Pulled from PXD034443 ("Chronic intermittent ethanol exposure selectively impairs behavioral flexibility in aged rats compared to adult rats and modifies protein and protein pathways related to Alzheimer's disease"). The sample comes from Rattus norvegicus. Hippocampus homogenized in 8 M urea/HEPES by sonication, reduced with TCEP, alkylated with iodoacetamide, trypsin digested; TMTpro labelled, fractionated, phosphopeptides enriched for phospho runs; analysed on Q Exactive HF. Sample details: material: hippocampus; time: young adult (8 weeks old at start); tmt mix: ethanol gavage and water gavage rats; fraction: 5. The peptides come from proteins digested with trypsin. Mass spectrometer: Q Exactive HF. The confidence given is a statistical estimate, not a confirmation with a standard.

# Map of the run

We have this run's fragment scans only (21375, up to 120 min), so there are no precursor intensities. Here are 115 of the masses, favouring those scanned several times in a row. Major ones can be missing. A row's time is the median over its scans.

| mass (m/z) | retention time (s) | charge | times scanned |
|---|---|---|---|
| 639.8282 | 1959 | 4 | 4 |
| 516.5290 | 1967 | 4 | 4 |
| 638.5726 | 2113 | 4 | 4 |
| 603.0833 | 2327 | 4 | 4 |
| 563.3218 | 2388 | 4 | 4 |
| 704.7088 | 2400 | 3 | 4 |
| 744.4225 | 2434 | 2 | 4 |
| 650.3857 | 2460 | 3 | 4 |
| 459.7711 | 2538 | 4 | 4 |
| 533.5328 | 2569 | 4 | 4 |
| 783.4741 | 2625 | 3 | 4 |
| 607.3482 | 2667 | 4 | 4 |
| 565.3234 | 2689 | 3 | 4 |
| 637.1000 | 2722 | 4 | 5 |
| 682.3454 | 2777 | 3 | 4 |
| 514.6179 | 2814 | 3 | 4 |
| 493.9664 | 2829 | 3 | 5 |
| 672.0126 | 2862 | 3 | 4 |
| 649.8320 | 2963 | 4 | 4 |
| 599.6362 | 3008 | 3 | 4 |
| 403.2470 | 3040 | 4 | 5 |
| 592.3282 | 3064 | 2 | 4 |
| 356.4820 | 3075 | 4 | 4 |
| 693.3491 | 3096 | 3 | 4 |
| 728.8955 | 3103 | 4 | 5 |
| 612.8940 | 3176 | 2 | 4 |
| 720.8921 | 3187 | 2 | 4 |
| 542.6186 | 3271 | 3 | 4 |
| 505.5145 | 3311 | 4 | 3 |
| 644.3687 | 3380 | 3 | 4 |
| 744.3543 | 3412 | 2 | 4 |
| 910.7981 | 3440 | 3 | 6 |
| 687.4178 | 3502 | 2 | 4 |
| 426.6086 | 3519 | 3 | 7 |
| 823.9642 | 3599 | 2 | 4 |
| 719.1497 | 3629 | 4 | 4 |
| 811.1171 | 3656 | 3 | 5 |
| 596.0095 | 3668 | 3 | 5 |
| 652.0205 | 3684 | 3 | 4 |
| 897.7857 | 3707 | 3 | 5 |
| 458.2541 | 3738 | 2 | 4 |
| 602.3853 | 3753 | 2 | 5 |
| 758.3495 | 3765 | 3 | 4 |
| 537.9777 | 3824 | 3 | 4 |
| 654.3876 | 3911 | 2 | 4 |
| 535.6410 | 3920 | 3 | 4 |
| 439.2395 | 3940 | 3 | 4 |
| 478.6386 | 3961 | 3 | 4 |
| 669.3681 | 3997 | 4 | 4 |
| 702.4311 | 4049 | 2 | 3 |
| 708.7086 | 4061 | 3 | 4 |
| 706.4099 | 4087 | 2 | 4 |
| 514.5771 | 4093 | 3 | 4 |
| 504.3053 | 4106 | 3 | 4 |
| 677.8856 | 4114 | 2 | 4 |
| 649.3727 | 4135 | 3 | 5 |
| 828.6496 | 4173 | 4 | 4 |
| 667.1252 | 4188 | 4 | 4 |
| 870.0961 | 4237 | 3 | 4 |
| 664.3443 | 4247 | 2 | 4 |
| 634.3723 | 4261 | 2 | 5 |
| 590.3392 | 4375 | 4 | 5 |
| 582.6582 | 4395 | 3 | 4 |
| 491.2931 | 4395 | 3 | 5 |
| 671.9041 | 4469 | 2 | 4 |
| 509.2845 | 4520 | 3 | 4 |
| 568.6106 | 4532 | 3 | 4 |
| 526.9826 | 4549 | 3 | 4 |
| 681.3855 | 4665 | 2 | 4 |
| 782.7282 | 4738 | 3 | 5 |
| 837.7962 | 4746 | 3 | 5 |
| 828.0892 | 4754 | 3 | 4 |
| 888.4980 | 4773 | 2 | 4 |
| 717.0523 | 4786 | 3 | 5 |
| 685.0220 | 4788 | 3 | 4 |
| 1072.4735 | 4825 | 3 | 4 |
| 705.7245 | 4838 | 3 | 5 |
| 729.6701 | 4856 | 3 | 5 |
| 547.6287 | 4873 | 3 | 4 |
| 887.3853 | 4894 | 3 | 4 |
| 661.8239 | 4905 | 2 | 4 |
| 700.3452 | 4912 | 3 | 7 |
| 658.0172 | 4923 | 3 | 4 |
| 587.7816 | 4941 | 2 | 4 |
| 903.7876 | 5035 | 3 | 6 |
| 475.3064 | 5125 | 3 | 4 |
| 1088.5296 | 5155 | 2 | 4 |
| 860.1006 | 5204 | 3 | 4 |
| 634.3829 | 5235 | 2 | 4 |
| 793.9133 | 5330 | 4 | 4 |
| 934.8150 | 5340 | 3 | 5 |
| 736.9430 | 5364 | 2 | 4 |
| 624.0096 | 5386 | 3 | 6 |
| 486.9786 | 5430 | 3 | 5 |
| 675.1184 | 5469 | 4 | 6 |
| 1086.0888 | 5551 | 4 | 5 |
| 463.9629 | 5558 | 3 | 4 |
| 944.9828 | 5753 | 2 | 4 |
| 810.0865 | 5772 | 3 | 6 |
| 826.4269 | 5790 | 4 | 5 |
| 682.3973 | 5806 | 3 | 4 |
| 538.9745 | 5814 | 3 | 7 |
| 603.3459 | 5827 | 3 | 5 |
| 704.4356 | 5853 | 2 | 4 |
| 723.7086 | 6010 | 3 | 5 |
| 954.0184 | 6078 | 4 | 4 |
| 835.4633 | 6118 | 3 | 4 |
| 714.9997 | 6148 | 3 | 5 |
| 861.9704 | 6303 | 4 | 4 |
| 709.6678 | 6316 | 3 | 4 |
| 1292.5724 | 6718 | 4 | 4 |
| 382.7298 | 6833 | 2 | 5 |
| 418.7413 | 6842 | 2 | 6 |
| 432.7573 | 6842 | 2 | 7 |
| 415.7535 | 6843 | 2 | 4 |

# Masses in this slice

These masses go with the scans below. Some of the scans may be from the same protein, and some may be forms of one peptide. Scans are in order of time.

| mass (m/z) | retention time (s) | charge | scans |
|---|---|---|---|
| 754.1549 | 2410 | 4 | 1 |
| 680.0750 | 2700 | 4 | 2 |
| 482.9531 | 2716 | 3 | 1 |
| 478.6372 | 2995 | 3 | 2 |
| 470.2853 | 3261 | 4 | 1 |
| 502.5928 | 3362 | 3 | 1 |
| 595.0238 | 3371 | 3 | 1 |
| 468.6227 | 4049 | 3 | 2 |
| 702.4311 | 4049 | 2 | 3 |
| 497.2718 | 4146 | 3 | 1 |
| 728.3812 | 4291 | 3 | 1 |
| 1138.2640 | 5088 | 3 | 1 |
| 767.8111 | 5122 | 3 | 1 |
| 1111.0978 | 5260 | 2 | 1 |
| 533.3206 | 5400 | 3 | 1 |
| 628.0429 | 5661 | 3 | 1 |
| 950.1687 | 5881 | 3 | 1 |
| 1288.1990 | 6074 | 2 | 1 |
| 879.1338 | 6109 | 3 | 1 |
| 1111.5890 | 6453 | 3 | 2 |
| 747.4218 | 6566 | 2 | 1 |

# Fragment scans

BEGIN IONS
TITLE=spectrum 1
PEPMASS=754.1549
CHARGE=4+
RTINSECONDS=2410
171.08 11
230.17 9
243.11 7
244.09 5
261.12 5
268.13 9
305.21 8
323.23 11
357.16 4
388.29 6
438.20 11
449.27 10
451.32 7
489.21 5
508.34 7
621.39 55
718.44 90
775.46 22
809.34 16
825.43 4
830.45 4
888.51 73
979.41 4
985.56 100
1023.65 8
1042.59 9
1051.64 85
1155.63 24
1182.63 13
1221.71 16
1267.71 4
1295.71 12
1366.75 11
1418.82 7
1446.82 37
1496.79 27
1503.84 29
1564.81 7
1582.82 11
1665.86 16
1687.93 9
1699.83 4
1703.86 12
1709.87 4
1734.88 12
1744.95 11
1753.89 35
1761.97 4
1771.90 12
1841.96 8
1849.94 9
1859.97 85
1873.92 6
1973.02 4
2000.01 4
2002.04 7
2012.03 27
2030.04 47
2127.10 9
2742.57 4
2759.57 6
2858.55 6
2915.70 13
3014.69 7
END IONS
Fragment matches: none made
ID: unknown

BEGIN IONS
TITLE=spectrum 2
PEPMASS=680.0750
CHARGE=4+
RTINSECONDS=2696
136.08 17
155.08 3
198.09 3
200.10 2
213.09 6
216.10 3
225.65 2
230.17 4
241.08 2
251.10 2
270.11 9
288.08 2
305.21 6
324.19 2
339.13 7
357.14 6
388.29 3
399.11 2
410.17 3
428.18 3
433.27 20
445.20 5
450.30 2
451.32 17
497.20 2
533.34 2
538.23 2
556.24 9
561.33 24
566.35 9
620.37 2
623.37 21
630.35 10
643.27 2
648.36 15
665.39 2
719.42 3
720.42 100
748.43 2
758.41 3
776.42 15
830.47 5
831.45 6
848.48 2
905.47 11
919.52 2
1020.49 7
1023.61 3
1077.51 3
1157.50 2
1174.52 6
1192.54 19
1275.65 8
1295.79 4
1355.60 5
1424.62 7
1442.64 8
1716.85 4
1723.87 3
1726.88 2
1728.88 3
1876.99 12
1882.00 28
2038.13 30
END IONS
Fragment matches: {"136.08": "Imm-Y", "155.08": "int PG", "198.09": "int QS-H2O", "200.10": "int AQ", "213.09": "int PN[Deamidated]", "216.10": "int QS", "251.10": "int YS", "270.11": "int PN[Deamidated]G", "288.08": "int DGD", "305.21": "tag ion", "357.14": "int SPN[Deamidated]G", "428.18": "int PN[Deamidated]GSA", "433.27": "b1", "451.32": "y1", "533.34": "a2", "556.24": "int PN[Deamidated]GSAQ", "561.33": "b2", "566.35": "y2", "620.37": "a3", "623.37": "y3", "630.35": "b3-H2O", "648.36": "b3", "720.42": "y4", "748.43": "a4", "758.41": "b4-H2O", "776.42": "b4", "830.47": "y5-H2O", "831.45": "y5-NH3", "848.48": "y5", "905.47": "b5", "919.52": "y6", "1020.49": "b6", "1077.51": "b7", "1174.52": "b8-H2O", "1192.54": "b8", "1275.65": "y10", "1355.60": "b9", "1424.62": "b10-H2O", "1442.64": "b10"}
ID: [TMTpro]-QQSQEDGDYSPN[Deamidated]GSAQPGDK[TMTpro] (good)

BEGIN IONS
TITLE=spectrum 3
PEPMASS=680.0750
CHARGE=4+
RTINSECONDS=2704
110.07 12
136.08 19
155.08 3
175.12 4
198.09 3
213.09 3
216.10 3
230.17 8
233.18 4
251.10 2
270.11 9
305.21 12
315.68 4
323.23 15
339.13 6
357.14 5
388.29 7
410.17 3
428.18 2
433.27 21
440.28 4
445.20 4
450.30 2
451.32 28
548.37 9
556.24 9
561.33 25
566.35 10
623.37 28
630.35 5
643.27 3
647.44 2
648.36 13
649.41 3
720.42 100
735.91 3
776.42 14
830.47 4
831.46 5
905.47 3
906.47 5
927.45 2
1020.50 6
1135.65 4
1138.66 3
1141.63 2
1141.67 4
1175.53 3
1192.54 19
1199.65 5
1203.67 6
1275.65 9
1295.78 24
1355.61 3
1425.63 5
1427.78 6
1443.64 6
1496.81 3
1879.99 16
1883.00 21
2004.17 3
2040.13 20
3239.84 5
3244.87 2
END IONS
Same precursor as scan 2 and at about the same time. Recurring here: scan 2's b6, b8, b9, y1, y2, y3, y4 and y10.
Fragment matches: {"136.08": "Imm-Y", "155.08": "int PG", "198.09": "int QS-H2O", "213.09": "int PN[Deamidated]", "216.10": "int QS", "251.10": "int YS", "270.11": "int PN[Deamidated]G", "305.21": "tag ion", "357.14": "int SPN[Deamidated]G", "428.18": "int PN[Deamidated]GSA", "433.27": "b1", "451.32": "y1", "556.24": "int PN[Deamidated]GSAQ", "561.33": "b2", "566.35": "y2", "623.37": "y3", "630.35": "b3-H2O", "648.36": "b3", "720.42": "y4", "776.42": "b4", "830.47": "y5-H2O", "831.46": "y5-NH3", "905.47": "b5", "1020.50": "b6", "1192.54": "b8", "1275.65": "y10", "1355.61": "b9"}
ID: [TMTpro]-QQSQEDGDYSPN[Deamidated]GSAQPGDK[TMTpro] (good)

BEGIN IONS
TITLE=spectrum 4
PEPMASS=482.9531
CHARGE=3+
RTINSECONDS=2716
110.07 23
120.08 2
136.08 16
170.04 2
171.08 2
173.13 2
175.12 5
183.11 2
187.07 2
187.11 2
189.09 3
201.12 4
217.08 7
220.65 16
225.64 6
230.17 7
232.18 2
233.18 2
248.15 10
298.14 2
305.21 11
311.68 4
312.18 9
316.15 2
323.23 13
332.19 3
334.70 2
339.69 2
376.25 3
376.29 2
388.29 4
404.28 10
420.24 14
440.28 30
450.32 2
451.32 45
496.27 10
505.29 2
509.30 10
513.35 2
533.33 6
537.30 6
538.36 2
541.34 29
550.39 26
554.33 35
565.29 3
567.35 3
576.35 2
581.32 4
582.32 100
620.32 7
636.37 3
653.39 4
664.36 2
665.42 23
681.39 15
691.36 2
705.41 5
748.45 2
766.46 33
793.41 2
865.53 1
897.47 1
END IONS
Fragment matches: {"136.08": "Imm-Y", "173.13": "int VT-CO", "183.11": "int VT-H2O", "189.09": "int TD-CO", "201.12": "int VT", "217.08": "int TD", "298.14": "int VTD-H2O", "305.21": "tag ion", "316.15": "int VTD", "451.32": "y1", "550.39": "y2", "554.33": "a2", "565.29": "b2-NH3", "582.32": "b2", "653.39": "a3", "664.36": "b3-NH3", "665.42": "y3", "681.39": "b3", "748.45": "y4-H2O", "766.46": "y4", "865.53": "y5", "897.47": "b5"}
ID: [TMTpro]-NYVTDVK[TMTpro] (firm)

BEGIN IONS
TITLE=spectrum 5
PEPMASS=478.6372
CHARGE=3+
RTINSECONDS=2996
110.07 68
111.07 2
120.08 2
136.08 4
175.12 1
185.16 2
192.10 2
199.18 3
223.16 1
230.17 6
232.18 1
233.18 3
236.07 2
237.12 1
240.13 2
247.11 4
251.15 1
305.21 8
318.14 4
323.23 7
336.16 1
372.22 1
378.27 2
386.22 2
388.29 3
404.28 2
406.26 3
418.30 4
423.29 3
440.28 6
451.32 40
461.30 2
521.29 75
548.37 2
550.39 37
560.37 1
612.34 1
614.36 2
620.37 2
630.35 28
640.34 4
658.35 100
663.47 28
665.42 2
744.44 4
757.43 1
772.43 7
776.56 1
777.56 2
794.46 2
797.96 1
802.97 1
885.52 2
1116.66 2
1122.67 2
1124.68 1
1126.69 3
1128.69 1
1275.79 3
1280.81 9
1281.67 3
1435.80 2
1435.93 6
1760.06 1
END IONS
Fragment matches: {"110.07": "Imm-H", "223.16": "int HI-CO", "251.15": "int HI", "305.21": "tag ion", "378.27": "a1", "386.22": "b4++", "406.26": "b1", "451.32": "y1", "521.29": "b2", "550.39": "y2", "630.35": "a3", "640.34": "b3-H2O", "658.35": "b3", "663.47": "y3", "776.56": "y4"}
ID: [TMTpro]-TDHIIVK[TMTpro] (firm)

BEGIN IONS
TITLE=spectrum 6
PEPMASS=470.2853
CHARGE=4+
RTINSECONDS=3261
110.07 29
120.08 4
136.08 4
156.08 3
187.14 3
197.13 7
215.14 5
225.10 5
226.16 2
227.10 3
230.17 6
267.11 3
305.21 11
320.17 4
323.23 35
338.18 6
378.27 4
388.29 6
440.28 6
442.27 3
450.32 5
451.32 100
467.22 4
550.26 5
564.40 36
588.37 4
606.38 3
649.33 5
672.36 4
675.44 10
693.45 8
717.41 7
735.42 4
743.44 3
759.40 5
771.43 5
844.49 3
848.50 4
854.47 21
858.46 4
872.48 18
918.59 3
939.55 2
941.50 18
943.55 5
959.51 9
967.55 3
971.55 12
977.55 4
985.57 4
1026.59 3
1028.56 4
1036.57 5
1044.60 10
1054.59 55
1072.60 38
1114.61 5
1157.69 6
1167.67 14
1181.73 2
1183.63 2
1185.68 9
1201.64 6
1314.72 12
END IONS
Fragment matches: {"110.07": "Imm-H", "187.14": "int TI-CO", "197.13": "int TI-H2O", "215.14": "int TI", "225.10": "int SH", "226.16": "y1++", "267.11": "int HE", "305.21": "tag ion", "451.32": "y1", "467.22": "int HETV", "564.40": "y2", "675.44": "y3-H2O", "693.45": "y3", "743.44": "a4", "771.43": "b4", "844.49": "a5", "854.47": "b5-H2O", "872.48": "b5", "943.55": "a6", "971.55": "b6", "1044.60": "a7", "1054.59": "b7-H2O", "1072.60": "b7", "1157.69": "a8", "1167.67": "b8-H2O", "1185.68": "b8", "1314.72": "b9"}
ID: [TMTpro]-LSHETVTIELK[TMTpro] (firm)

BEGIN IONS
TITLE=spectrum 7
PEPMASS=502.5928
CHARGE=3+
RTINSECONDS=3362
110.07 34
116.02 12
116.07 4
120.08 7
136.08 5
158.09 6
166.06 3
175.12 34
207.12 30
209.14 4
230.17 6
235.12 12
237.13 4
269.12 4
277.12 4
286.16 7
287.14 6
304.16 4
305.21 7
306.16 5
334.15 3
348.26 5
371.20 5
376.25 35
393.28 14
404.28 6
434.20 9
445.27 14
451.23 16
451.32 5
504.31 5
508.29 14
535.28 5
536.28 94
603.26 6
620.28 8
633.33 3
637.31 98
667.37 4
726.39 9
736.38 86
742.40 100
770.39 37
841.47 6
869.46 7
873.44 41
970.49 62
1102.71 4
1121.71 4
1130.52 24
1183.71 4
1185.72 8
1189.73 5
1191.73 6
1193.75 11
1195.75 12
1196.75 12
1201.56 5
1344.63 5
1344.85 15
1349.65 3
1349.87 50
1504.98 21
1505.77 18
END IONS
Fragment matches: {"110.07": "Imm-H", "120.08": "Imm-F", "158.09": "y1-NH3", "175.12": "y1", "207.12": "int PH-CO", "209.14": "int HV-CO", "235.12": "int PH", "237.13": "int HV", "277.12": "int FE", "286.16": "int VW", "287.14": "y2-NH3", "304.16": "y2", "305.21": "tag ion", "306.16": "int WF-CO", "334.15": "int WF", "348.26": "a1", "376.25": "b1", "434.20": "y3-NH3", "451.23": "y3", "508.29": "a2", "536.28": "b2", "620.28": "y4-NH3", "633.33": "b3", "637.31": "y4", "736.38": "y5", "742.40": "a4", "770.39": "b4", "841.47": "a5", "869.46": "b5", "873.44": "y6", "970.49": "y7", "1130.52": "y8", "1505.77": "precursor"}
ID: [TMTpro]-AC[Carbamidomethyl]PHVWFER (firm)

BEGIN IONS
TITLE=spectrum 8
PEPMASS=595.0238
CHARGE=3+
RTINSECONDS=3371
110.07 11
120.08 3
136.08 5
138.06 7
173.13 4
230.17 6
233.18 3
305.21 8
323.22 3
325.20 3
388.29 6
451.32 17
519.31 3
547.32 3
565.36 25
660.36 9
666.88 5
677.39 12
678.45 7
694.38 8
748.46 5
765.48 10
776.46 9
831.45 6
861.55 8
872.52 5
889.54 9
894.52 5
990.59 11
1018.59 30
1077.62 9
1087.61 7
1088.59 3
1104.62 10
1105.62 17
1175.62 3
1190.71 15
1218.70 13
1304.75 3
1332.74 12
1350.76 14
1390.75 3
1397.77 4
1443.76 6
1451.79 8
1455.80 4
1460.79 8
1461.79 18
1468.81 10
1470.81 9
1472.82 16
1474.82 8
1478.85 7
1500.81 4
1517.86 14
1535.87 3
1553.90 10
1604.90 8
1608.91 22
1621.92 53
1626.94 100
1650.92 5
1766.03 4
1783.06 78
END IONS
Fragment matches: {"305.21": "tag ion", "451.32": "y1", "565.36": "y2", "660.36": "b3-NH3", "666.88": "b9++", "677.39": "b3", "678.45": "y3", "748.46": "a4", "765.48": "y4", "776.46": "b4", "861.55": "a5", "872.52": "b5-NH3", "889.54": "b5", "894.52": "y5", "990.59": "a6", "1018.59": "b6", "1077.62": "a7", "1087.61": "b7-H2O", "1088.59": "b7-NH3", "1105.62": "b7", "1190.71": "a8", "1218.70": "b8", "1304.75": "y9-H2O", "1332.74": "b9", "1783.06": "precursor"}
ID: [TMTpro]-RSEVLESLNK[TMTpro] (firm)

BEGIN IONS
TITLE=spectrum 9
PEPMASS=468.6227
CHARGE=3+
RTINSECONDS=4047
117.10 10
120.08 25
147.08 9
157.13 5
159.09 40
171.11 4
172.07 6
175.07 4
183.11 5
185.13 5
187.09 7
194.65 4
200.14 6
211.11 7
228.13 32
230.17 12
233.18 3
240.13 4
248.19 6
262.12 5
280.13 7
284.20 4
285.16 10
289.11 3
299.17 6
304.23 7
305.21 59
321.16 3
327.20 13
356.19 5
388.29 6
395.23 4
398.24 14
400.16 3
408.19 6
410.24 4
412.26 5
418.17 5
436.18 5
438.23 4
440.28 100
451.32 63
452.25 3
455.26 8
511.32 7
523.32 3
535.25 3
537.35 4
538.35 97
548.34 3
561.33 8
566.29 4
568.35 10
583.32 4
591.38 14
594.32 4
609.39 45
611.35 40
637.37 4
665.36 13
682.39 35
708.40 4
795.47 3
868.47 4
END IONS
Fragment matches: {"157.13": "int AL-CO", "171.11": "int VA", "172.07": "int GN", "185.13": "int AL", "200.14": "a2", "211.11": "b2-NH3", "228.13": "b2", "284.20": "int VAL", "285.16": "int LGN", "299.17": "int QVA", "305.21": "tag ion", "327.20": "b3", "356.19": "int ALGN", "398.24": "b4", "412.26": "int QVAL", "451.32": "y1", "511.32": "b5", "538.35": "y2", "568.35": "b6", "591.38": "y3-H2O", "609.39": "y3", "665.36": "b7-NH3", "682.39": "b7", "795.47": "b8"}
ID: VQVALGNIASK[TMTpro] (firm)

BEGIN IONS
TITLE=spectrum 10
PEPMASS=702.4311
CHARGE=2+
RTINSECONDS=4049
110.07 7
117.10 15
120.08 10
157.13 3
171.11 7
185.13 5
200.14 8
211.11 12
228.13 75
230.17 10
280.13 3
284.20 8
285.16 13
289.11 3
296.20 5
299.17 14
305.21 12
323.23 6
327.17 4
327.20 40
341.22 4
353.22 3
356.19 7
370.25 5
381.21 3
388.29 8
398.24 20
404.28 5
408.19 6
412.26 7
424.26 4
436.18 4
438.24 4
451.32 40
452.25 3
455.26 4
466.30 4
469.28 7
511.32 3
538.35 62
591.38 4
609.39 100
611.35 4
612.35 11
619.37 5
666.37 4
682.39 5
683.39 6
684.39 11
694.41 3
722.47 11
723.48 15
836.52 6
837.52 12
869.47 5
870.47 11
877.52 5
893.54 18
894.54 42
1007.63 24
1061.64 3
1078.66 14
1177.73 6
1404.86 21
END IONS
Same neutral mass as scan 9, in a different charge state and at about the same time. Recurring here: scan 9's b2, b3, b4, b5, b7, y1, y2 and y3.
Fragment matches: {"157.13": "int AL-CO", "171.11": "int VA", "185.13": "int AL", "200.14": "a2", "211.11": "b2-NH3", "228.13": "b2", "284.20": "int VAL", "285.16": "int LGN", "299.17": "int QVA", "305.21": "tag ion", "327.20": "b3", "341.22": "int VALG", "356.19": "int ALGN", "370.25": "a4", "381.21": "b4-NH3", "398.24": "b4", "412.26": "int QVAL", "451.32": "y1", "511.32": "b5", "538.35": "y2", "591.38": "y3-H2O", "609.39": "y3", "682.39": "b7", "722.47": "y4", "836.52": "y5", "893.54": "y6"}
ID: VQVALGNIASK[TMTpro] (firm)

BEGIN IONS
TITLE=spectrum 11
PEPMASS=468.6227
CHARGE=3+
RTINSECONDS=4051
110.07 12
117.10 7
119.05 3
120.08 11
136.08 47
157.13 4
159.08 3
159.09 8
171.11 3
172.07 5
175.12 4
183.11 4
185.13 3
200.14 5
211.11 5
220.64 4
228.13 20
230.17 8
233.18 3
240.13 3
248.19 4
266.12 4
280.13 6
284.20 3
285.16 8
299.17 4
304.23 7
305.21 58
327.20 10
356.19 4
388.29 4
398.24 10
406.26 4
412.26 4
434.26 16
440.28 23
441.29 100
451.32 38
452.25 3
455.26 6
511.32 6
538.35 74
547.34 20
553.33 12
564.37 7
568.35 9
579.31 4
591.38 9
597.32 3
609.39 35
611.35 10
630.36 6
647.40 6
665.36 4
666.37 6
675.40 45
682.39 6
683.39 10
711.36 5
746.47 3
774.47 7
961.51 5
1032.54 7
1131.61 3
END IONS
Same precursor as scan 9 and at about the same time. The peaks in common include scan 9's b3, b4, b5, b6, b7, y1, y2 and y3.
Fragment matches: {"200.14": "a2", "211.11": "b2-NH3", "228.13": "b2", "284.20": "int VAL", "285.16": "int LGN", "299.17": "int QVA", "305.21": "tag ion", "327.20": "b3", "356.19": "int ALGN", "398.24": "b4", "412.26": "int QVAL", "451.32": "y1", "511.32": "b5", "538.35": "y2", "568.35": "b6", "591.38": "y3-H2O", "609.39": "y3", "665.36": "b7-NH3", "682.39": "b7"}
ID: VQVALGNIASK[TMTpro] (firm)

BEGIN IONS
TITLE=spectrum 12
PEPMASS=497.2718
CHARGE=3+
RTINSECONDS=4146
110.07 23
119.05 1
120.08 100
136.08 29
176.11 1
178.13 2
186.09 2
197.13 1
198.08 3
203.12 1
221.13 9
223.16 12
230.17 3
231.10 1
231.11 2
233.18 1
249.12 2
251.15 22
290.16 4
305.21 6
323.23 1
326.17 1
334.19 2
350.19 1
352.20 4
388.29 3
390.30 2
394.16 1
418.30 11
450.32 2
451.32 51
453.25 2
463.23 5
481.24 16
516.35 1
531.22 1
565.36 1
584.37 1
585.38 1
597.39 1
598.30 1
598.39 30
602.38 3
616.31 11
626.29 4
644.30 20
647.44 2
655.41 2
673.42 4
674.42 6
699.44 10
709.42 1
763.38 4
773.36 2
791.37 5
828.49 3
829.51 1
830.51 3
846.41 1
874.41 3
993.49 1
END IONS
Fragment matches: {"110.07": "Imm-H", "120.08": "Imm-F", "136.08": "Imm-Y", "221.13": "int FT-CO", "223.16": "a2", "231.10": "int TE", "231.11": "int FT-H2O", "249.12": "int FT", "251.15": "b2", "305.21": "tag ion", "334.19": "b3-H2O", "352.20": "b3", "394.16": "int TEY", "451.32": "y1", "453.25": "a4", "463.23": "b4-H2O", "481.24": "b4", "598.39": "y2", "616.31": "a5", "626.29": "b5-H2O", "644.30": "b5", "699.44": "y3", "763.38": "a6", "773.36": "b6-H2O", "791.37": "b6", "828.49": "y4-H2O", "874.41": "b7-H2O"}
ID: HLTEYFTFK[TMTpro] (firm)

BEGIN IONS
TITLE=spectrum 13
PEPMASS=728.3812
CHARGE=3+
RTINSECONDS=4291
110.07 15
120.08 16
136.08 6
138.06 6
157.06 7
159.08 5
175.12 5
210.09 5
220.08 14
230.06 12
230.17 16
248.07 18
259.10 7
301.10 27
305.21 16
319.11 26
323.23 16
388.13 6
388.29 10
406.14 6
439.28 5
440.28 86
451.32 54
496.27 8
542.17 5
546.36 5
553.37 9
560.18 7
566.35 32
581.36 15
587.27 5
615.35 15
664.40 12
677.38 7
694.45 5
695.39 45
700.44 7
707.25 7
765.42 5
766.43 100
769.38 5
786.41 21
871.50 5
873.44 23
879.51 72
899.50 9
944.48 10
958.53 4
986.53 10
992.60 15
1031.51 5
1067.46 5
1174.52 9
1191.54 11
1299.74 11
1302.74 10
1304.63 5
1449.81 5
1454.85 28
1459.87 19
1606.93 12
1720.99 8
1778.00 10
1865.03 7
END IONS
Fragment matches: {"120.08": "Imm-F", "136.08": "Imm-Y", "259.10": "int SGN", "305.21": "tag ion", "451.32": "y1", "566.35": "y2", "677.38": "y3-H2O", "695.39": "y3", "766.43": "y4", "879.51": "y5", "992.60": "y6", "1174.52": "b8-NH3", "1191.54": "b8", "1304.63": "b9"}
ID: [TMTpro]-C[Carbamidomethyl]SASGNFYILAEDK[TMTpro] (firm)

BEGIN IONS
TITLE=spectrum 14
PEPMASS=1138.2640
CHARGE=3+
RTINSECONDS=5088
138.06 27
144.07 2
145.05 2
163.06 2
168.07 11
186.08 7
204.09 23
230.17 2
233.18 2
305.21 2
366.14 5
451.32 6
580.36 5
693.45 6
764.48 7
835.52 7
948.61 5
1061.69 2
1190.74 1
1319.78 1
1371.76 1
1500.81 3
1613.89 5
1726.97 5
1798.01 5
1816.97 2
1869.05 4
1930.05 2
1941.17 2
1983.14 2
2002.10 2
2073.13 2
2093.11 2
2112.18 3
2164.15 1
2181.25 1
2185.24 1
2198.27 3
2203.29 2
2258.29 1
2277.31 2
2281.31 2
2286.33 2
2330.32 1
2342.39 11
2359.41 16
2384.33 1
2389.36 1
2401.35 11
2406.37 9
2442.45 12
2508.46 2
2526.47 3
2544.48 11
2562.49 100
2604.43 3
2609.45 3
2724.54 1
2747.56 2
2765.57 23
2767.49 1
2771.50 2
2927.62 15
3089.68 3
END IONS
Fragment matches: none made
ID: unidentified

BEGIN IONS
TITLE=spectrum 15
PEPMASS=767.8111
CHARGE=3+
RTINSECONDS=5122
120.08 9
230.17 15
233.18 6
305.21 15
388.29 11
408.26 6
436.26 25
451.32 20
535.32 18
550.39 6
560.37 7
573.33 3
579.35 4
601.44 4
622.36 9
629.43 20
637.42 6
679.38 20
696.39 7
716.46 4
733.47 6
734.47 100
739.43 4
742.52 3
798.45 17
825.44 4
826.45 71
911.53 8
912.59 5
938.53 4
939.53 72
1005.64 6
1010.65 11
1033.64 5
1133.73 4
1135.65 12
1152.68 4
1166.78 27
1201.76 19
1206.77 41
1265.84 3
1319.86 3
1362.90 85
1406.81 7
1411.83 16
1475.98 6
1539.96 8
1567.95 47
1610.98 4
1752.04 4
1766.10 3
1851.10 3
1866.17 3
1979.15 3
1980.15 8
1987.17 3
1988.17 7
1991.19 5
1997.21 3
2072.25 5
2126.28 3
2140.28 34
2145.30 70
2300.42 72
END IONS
Fragment matches: {"120.08": "Imm-F", "305.21": "tag ion", "408.26": "a1", "436.26": "b1", "451.32": "y1", "535.32": "b2", "550.39": "y2", "622.36": "b3", "629.43": "int PVK[TMTpro]", "637.42": "y3", "679.38": "b4", "716.46": "y4-H2O", "734.47": "y4", "742.52": "int IPVK[TMTpro]", "798.45": "a5", "826.45": "b5", "911.53": "a6", "939.53": "b6", "1135.65": "b8", "1166.78": "y5", "1265.84": "y6", "1362.90": "y7", "1475.98": "y8", "1539.96": "a9", "1567.95": "b9", "1752.04": "b11", "1851.10": "b12", "1866.17": "y12"}
ID: [TMTpro]-MVSGFIPVK[TMTpro]PSVK[TMTpro] (firm)

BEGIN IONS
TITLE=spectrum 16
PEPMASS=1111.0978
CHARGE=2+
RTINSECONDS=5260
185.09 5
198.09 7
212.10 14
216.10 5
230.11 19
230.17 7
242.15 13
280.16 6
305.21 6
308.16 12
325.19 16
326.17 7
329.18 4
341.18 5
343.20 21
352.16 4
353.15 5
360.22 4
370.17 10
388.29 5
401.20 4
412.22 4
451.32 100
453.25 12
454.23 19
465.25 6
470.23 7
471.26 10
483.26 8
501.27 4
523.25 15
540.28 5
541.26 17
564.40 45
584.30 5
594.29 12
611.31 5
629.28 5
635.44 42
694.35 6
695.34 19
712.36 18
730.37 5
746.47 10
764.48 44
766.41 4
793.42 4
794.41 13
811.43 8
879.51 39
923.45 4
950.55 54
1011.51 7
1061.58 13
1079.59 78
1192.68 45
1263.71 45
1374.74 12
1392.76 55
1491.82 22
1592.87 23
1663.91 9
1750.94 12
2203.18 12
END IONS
Fragment matches: {"198.09": "int QS-H2O", "212.10": "b2-H2O", "216.10": "int QS", "230.11": "b2", "242.15": "int LQ", "305.21": "tag ion", "325.19": "b3-H2O", "326.17": "b3-NH3", "329.18": "int LQS", "343.20": "b3", "401.20": "int ATVE", "451.32": "y1", "453.25": "b4-H2O", "454.23": "b4-NH3", "471.26": "b4", "540.28": "b5-H2O", "541.26": "b5-NH3", "564.40": "y2", "611.31": "b6-H2O", "635.44": "y3", "712.36": "b7-H2O", "730.37": "b7", "746.47": "y4-H2O", "764.48": "y4", "811.43": "b8-H2O", "879.51": "y5", "950.55": "y6", "1011.51": "b10-H2O", "1061.58": "y7-H2O", "1079.59": "y7", "1192.68": "y8", "1263.71": "y9", "1374.74": "y10-H2O", "1392.76": "y10", "1491.82": "y11", "1592.87": "y12", "1663.91": "y13", "1750.94": "y14"}
ID: QTLQSATVEAIEADEAIK[TMTpro] (firm)

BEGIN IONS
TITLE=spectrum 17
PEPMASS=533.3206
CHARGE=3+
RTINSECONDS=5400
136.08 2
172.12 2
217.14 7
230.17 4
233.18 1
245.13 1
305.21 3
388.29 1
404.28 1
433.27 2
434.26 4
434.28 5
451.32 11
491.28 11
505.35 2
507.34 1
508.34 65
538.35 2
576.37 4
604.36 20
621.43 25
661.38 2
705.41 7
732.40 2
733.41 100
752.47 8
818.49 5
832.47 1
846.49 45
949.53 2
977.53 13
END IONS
Fragment matches: {"217.14": "int IM-CO", "245.13": "int IM", "305.21": "tag ion", "434.26": "b1", "451.32": "y1", "491.28": "b2", "508.34": "y2", "576.37": "a3", "604.36": "b3", "621.43": "y3", "705.41": "a4", "733.41": "b4", "752.47": "y4", "818.49": "a5", "846.49": "b5", "949.53": "a6", "977.53": "b6"}
ID: [TMTpro]-EGLEIMIGK[TMTpro] (firm)

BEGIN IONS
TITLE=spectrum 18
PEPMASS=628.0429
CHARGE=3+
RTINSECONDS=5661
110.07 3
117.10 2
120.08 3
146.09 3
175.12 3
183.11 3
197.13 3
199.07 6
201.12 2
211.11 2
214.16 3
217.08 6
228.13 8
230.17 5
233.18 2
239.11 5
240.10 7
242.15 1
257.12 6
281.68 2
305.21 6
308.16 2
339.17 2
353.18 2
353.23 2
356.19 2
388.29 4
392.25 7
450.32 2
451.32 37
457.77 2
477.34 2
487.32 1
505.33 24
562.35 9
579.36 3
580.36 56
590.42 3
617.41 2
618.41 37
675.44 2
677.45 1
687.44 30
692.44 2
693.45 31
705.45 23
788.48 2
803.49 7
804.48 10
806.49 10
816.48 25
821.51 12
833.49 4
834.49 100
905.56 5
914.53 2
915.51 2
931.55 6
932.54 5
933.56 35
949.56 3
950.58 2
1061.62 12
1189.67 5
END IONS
Fragment matches: {"183.11": "int LS-H2O", "199.07": "int SE-H2O", "201.12": "int LS", "214.16": "int QL-CO", "217.08": "int SE", "228.13": "int VQ", "242.15": "int QL", "257.12": "int QQ", "281.68": "y2-H2O++", "305.21": "tag ion", "356.19": "int VQQ", "392.25": "b1", "451.32": "y1", "477.34": "a2", "487.32": "b2-H2O", "505.33": "b2", "562.35": "y2-H2O", "580.36": "y2", "590.42": "a3", "618.41": "b3", "675.44": "y3-H2O", "677.45": "a4", "687.44": "b4-H2O", "693.45": "y3", "705.45": "b4", "803.49": "y4-H2O", "804.48": "y4-NH3", "806.49": "a5", "816.48": "b5-H2O", "821.51": "y4", "834.49": "b5", "905.56": "a6", "931.55": "y5-H2O", "932.54": "y5-NH3", "933.56": "b6", "949.56": "y5", "1061.62": "b7", "1189.67": "b8"}
ID: [TMTpro]-SLLSEVQQLEK[TMTpro] (firm)

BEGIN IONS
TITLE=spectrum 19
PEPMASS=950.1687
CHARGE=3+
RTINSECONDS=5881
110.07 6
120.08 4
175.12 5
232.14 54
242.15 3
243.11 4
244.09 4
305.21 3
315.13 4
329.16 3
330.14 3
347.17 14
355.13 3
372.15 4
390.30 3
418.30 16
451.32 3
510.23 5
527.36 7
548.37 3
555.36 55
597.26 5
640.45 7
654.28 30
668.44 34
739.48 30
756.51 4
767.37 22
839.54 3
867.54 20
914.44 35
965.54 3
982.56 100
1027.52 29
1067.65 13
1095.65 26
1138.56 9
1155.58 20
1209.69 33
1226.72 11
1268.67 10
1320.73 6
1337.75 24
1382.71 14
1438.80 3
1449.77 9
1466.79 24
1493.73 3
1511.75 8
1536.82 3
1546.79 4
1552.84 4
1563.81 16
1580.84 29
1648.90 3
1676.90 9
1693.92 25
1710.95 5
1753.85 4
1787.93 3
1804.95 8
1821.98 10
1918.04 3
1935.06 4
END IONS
Fragment matches: {"110.07": "Imm-H", "120.08": "Imm-F", "175.12": "y1", "232.14": "y2", "242.15": "int LQ", "243.11": "int NQ", "244.09": "int QD", "305.21": "tag ion", "315.13": "int AQD", "329.16": "y3-H2O", "330.14": "y3-NH3", "347.17": "y3", "372.15": "int NQE", "390.30": "a1", "418.30": "b1", "510.23": "y4", "527.36": "a2", "555.36": "b2", "597.26": "y5", "640.45": "a3", "654.28": "y6", "668.44": "b3", "739.48": "b4", "767.37": "y7", "839.54": "a5", "867.54": "b5", "914.44": "y8", "965.54": "b6-NH3", "982.56": "b6", "1027.52": "y9", "1067.65": "a7", "1095.65": "b7", "1138.56": "y10-NH3", "1155.58": "y10", "1209.69": "b8", "1268.67": "y11", "1320.73": "b9-NH3", "1337.75": "b9", "1382.71": "y12", "1438.80": "a10", "1449.77": "b10-NH3", "1466.79": "b10", "1493.73": "y13-H2O", "1511.75": "y13", "1552.84": "a11", "1563.81": "b11-NH3", "1580.84": "b11", "1676.90": "b12-NH3", "1693.92": "b12", "1753.85": "y15", "1804.95": "b13-NH3", "1821.98": "b13", "1918.04": "b14-NH3", "1935.06": "b14"}
ID: [TMTpro]-LHIAQDINQENLQLFLGSYN[Deamidated]GR (firm)

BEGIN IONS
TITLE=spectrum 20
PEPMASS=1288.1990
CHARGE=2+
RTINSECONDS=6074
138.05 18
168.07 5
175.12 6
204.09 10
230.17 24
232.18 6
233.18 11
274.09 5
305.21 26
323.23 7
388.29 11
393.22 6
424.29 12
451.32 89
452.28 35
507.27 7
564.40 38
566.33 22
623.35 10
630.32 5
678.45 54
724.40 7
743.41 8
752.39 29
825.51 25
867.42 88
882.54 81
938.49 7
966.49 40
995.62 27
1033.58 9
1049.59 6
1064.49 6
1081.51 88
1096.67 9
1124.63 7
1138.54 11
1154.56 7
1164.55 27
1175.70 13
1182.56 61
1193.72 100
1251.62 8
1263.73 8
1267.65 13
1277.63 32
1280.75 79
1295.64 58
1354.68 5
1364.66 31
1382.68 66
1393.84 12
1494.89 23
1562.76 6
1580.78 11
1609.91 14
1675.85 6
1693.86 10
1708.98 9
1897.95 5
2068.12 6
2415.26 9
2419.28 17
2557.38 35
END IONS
Fragment matches: {"305.21": "tag ion", "424.29": "a1", "451.32": "y1", "452.28": "b1", "564.40": "y2", "566.33": "b2", "623.35": "b3", "630.32": "int PTLGFN", "678.45": "y3", "724.40": "a4", "752.39": "b4", "825.51": "y4", "867.42": "b5", "882.54": "y5", "938.49": "a6", "966.49": "b6", "995.62": "y6", "1064.49": "b7-NH3", "1081.51": "b7", "1096.67": "y7", "1154.56": "a8", "1164.55": "b8-H2O", "1175.70": "y8-H2O", "1182.56": "b8", "1193.72": "y8", "1263.73": "y9-NH3", "1267.65": "a9", "1277.63": "b9-H2O", "1280.75": "y9", "1295.64": "b9", "1354.68": "a10", "1364.66": "b10-H2O", "1382.68": "b10", "1393.84": "y10", "1494.89": "y11", "1562.76": "b12-H2O", "1580.78": "b12", "1609.91": "y12", "1675.85": "b13-H2O", "1693.86": "b13", "1708.98": "y13", "1897.95": "b15"}
ID: [TMTpro]-FNGEDVDTISPTLGFNIK[TMTpro] (firm)

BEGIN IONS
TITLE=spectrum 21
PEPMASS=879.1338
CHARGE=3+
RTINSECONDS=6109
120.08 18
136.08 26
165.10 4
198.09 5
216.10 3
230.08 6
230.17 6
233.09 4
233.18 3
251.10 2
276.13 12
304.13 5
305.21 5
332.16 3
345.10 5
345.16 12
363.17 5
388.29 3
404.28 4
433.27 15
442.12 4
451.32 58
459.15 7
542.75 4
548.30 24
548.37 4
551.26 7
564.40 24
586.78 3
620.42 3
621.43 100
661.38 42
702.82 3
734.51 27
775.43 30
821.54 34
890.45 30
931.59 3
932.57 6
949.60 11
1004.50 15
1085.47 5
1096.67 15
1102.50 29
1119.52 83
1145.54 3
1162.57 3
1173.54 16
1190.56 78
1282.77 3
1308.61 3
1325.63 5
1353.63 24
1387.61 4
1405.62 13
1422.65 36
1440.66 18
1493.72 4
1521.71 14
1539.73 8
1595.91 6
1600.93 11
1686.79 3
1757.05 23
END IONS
Fragment matches: {"120.08": "Imm-F", "136.08": "Imm-Y", "198.09": "int QS-H2O", "216.10": "int QS", "230.08": "int ND", "233.09": "int YS-H2O", "251.10": "int YS", "276.13": "int FQ", "305.21": "tag ion", "345.10": "int DND", "345.16": "int FQS-H2O", "363.17": "int FQS", "433.27": "b1", "451.32": "y1", "459.15": "int NDND", "548.30": "b2", "564.40": "y2", "621.43": "y3", "661.38": "b3", "734.51": "y4", "775.43": "b4", "821.54": "y5", "890.45": "b5", "931.59": "y6-H2O", "932.57": "y6-NH3", "949.60": "y6", "1004.50": "b6", "1096.67": "y7", "1102.50": "b7-NH3", "1119.52": "b7", "1162.57": "a8", "1173.54": "b8-NH3", "1190.56": "b8", "1282.77": "y9", "1325.63": "a9", "1353.63": "b9", "1422.65": "b10-H2O", "1440.66": "b10", "1521.71": "b11-H2O", "1539.73": "b11", "1686.79": "b12"}
ID: [TMTpro]-QDLNDNDAYSVFQSIGLK[TMTpro] (firm)

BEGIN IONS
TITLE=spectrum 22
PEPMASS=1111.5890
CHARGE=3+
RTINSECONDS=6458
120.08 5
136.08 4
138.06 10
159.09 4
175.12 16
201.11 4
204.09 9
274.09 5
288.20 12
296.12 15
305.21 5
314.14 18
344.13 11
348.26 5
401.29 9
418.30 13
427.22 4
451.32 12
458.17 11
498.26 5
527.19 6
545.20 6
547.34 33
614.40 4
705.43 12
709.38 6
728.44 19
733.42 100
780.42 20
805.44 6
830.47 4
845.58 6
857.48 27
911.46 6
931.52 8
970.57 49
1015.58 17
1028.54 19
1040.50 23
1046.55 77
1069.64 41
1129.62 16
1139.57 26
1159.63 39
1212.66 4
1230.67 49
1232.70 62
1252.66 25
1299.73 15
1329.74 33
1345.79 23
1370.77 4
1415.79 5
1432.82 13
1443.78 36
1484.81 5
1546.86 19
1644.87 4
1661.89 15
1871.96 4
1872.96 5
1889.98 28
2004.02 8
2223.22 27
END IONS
Fragment matches: {"136.08": "Imm-Y", "159.09": "Imm-W", "175.12": "y1", "288.20": "y2", "296.12": "int PTD-H2O", "305.21": "tag ion", "314.14": "int PTD", "344.13": "int PMD", "401.29": "y3", "418.30": "b1", "427.22": "int PTDL", "458.17": "int NPMD", "498.26": "int PTDLA", "545.20": "int PMDNS", "547.34": "b2", "614.40": "y5", "705.43": "a3", "728.44": "y6", "733.42": "b3", "830.47": "b4", "857.48": "y7", "931.52": "b5", "970.57": "y8", "1028.54": "b6-H2O", "1046.55": "b6", "1069.64": "y9", "1159.63": "b7", "1212.66": "b8-H2O", "1230.67": "b8", "1232.70": "y10", "1329.74": "b9", "1345.79": "y11", "1415.79": "y12-NH3", "1432.82": "y12", "1443.78": "b10", "1546.86": "y13", "1644.87": "y14-NH3", "1661.89": "y14", "1871.96": "y16-H2O", "1872.96": "y16-NH3", "1889.98": "y16", "2004.02": "y17"}
ID: [TMTpro]-LEWPTDLAVNPMDNSLYVLENNVILR (firm)
Probable co-eluting peptide: [TMTpro]-AFADAMEVIPSTLAENAGLNPISTVTELR (3+, m/z 1112.26): b4 709.38, b5 780.42, y7 805.44, b6 911.46, y9 1015.58, b7 1040.50, y10 1129.62, b8 1139.57, b9 1252.66, y12 1299.73, y13 1370.77, y14 1484.81

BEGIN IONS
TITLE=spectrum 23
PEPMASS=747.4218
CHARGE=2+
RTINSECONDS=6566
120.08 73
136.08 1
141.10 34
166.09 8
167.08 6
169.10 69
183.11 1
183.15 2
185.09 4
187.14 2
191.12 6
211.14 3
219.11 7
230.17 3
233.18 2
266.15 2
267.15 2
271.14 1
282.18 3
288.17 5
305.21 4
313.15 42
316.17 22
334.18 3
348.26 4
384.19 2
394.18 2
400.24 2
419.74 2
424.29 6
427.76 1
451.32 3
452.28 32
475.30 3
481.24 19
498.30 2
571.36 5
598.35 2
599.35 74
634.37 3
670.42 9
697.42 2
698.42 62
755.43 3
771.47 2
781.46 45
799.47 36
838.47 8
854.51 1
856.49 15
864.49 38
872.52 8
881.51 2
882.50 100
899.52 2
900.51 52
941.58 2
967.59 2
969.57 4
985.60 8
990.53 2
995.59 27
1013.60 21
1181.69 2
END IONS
Fragment matches: {"120.08": "Imm-F", "141.10": "int PA-CO", "166.09": "y1", "169.10": "int PA", "183.15": "int LP-CO", "191.12": "int AF-CO", "211.14": "int LP", "219.11": "int AF", "282.18": "int LPA", "305.21": "tag ion", "313.15": "y2", "316.17": "int PAF", "384.19": "y3", "424.29": "a1", "452.28": "b1", "481.24": "y4", "571.36": "a2", "599.35": "b2", "670.42": "a3", "698.42": "b3", "771.47": "a4", "781.46": "b4-H2O", "799.47": "b4", "872.52": "a5", "882.50": "b5-H2O", "900.51": "b5", "985.60": "a6", "995.59": "b6-H2O", "1013.60": "b6", "1181.69": "b8"}
ID: [TMTpro]-FFVTTLPAFF (firm)

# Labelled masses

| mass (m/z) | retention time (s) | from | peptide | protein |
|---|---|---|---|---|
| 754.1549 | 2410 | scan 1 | unknown | - |
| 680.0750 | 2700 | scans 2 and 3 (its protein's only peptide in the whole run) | [TMTpro]-QQSQEDGDYSPN[Deamidated]GSAQPGDK[TMTpro] | Dhtkd1 (rests on one peptide) |
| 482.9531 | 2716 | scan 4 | [TMTpro]-NYVTDVK[TMTpro] | Tenm2 |
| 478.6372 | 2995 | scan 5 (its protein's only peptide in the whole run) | [TMTpro]-TDHIIVK[TMTpro] | Mfap3l (rests on one peptide) |
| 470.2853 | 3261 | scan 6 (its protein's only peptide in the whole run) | [TMTpro]-LSHETVTIELK[TMTpro] | Snrpd1 (rests on one peptide) |
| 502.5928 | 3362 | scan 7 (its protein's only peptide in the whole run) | [TMTpro]-AC[Carbamidomethyl]PHVWFER | Gpat3 (rests on one peptide) |
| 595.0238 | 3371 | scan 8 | [TMTpro]-RSEVLESLNK[TMTpro] | A1m |
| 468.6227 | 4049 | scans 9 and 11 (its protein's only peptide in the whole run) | VQVALGNIASK[TMTpro] | Dctn3l1 (rests on one peptide) |
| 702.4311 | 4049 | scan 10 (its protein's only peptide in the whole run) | VQVALGNIASK[TMTpro] | Dctn3l1 (rests on one peptide) |
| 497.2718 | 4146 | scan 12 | HLTEYFTFK[TMTpro] | Ppp3ca (or a close relative) |
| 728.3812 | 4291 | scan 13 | [TMTpro]-C[Carbamidomethyl]SASGNFYILAEDK[TMTpro] | Iars2 |
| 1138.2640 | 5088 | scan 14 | unknown | - |
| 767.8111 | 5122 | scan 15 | [TMTpro]-MVSGFIPVK[TMTpro]PSVK[TMTpro] | A1m |
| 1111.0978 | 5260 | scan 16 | QTLQSATVEAIEADEAIK[TMTpro] | Ppp3ca |
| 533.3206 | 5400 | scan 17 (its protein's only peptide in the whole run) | [TMTpro]-EGLEIMIGK[TMTpro] | Cyld (rests on one peptide) |
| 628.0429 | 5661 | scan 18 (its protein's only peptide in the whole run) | [TMTpro]-SLLSEVQQLEK[TMTpro] | Xrcc4 (rests on one peptide) |
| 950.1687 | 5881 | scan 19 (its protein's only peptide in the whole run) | [TMTpro]-LHIAQDINQENLQLFLGSYN[Deamidated]GR | Ndrg3 (rests on one peptide) |
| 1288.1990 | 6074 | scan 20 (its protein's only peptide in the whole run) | [TMTpro]-FNGEDVDTISPTLGFNIK[TMTpro] | Arl2 (rests on one peptide) |
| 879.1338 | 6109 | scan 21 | [TMTpro]-QDLNDNDAYSVFQSIGLK[TMTpro] | A1m |
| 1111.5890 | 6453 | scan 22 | [TMTpro]-LEWPTDLAVNPMDNSLYVLENNVILR | Tenm2 |
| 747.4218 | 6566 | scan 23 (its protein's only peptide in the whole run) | [TMTpro]-FFVTTLPAFF | Tmx4 (rests on one peptide) |

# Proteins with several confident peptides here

- Scans 4 and 22: 2 peptides of Teneurin-2 (Tenm2, Q9R1K2). These scans cover residues 1414-1439 and 2474-2480 of its 2774 residues.
- Scans 8, 15 and 21: 3 peptides of Alpha-1-macroglobulin (A1m, Q63041). These scans cover residues 659-676, 1177-1186 and 1409-1421 of its 1500 residues.
- Scans 12 and 16: 2 peptides of Protein phosphatase 3 catalytic subunit alpha (Ppp3ca, P63329). These scans cover residues 155-163 and 442-459 of its 521 residues. 1 of the peptides could also come from a close relative.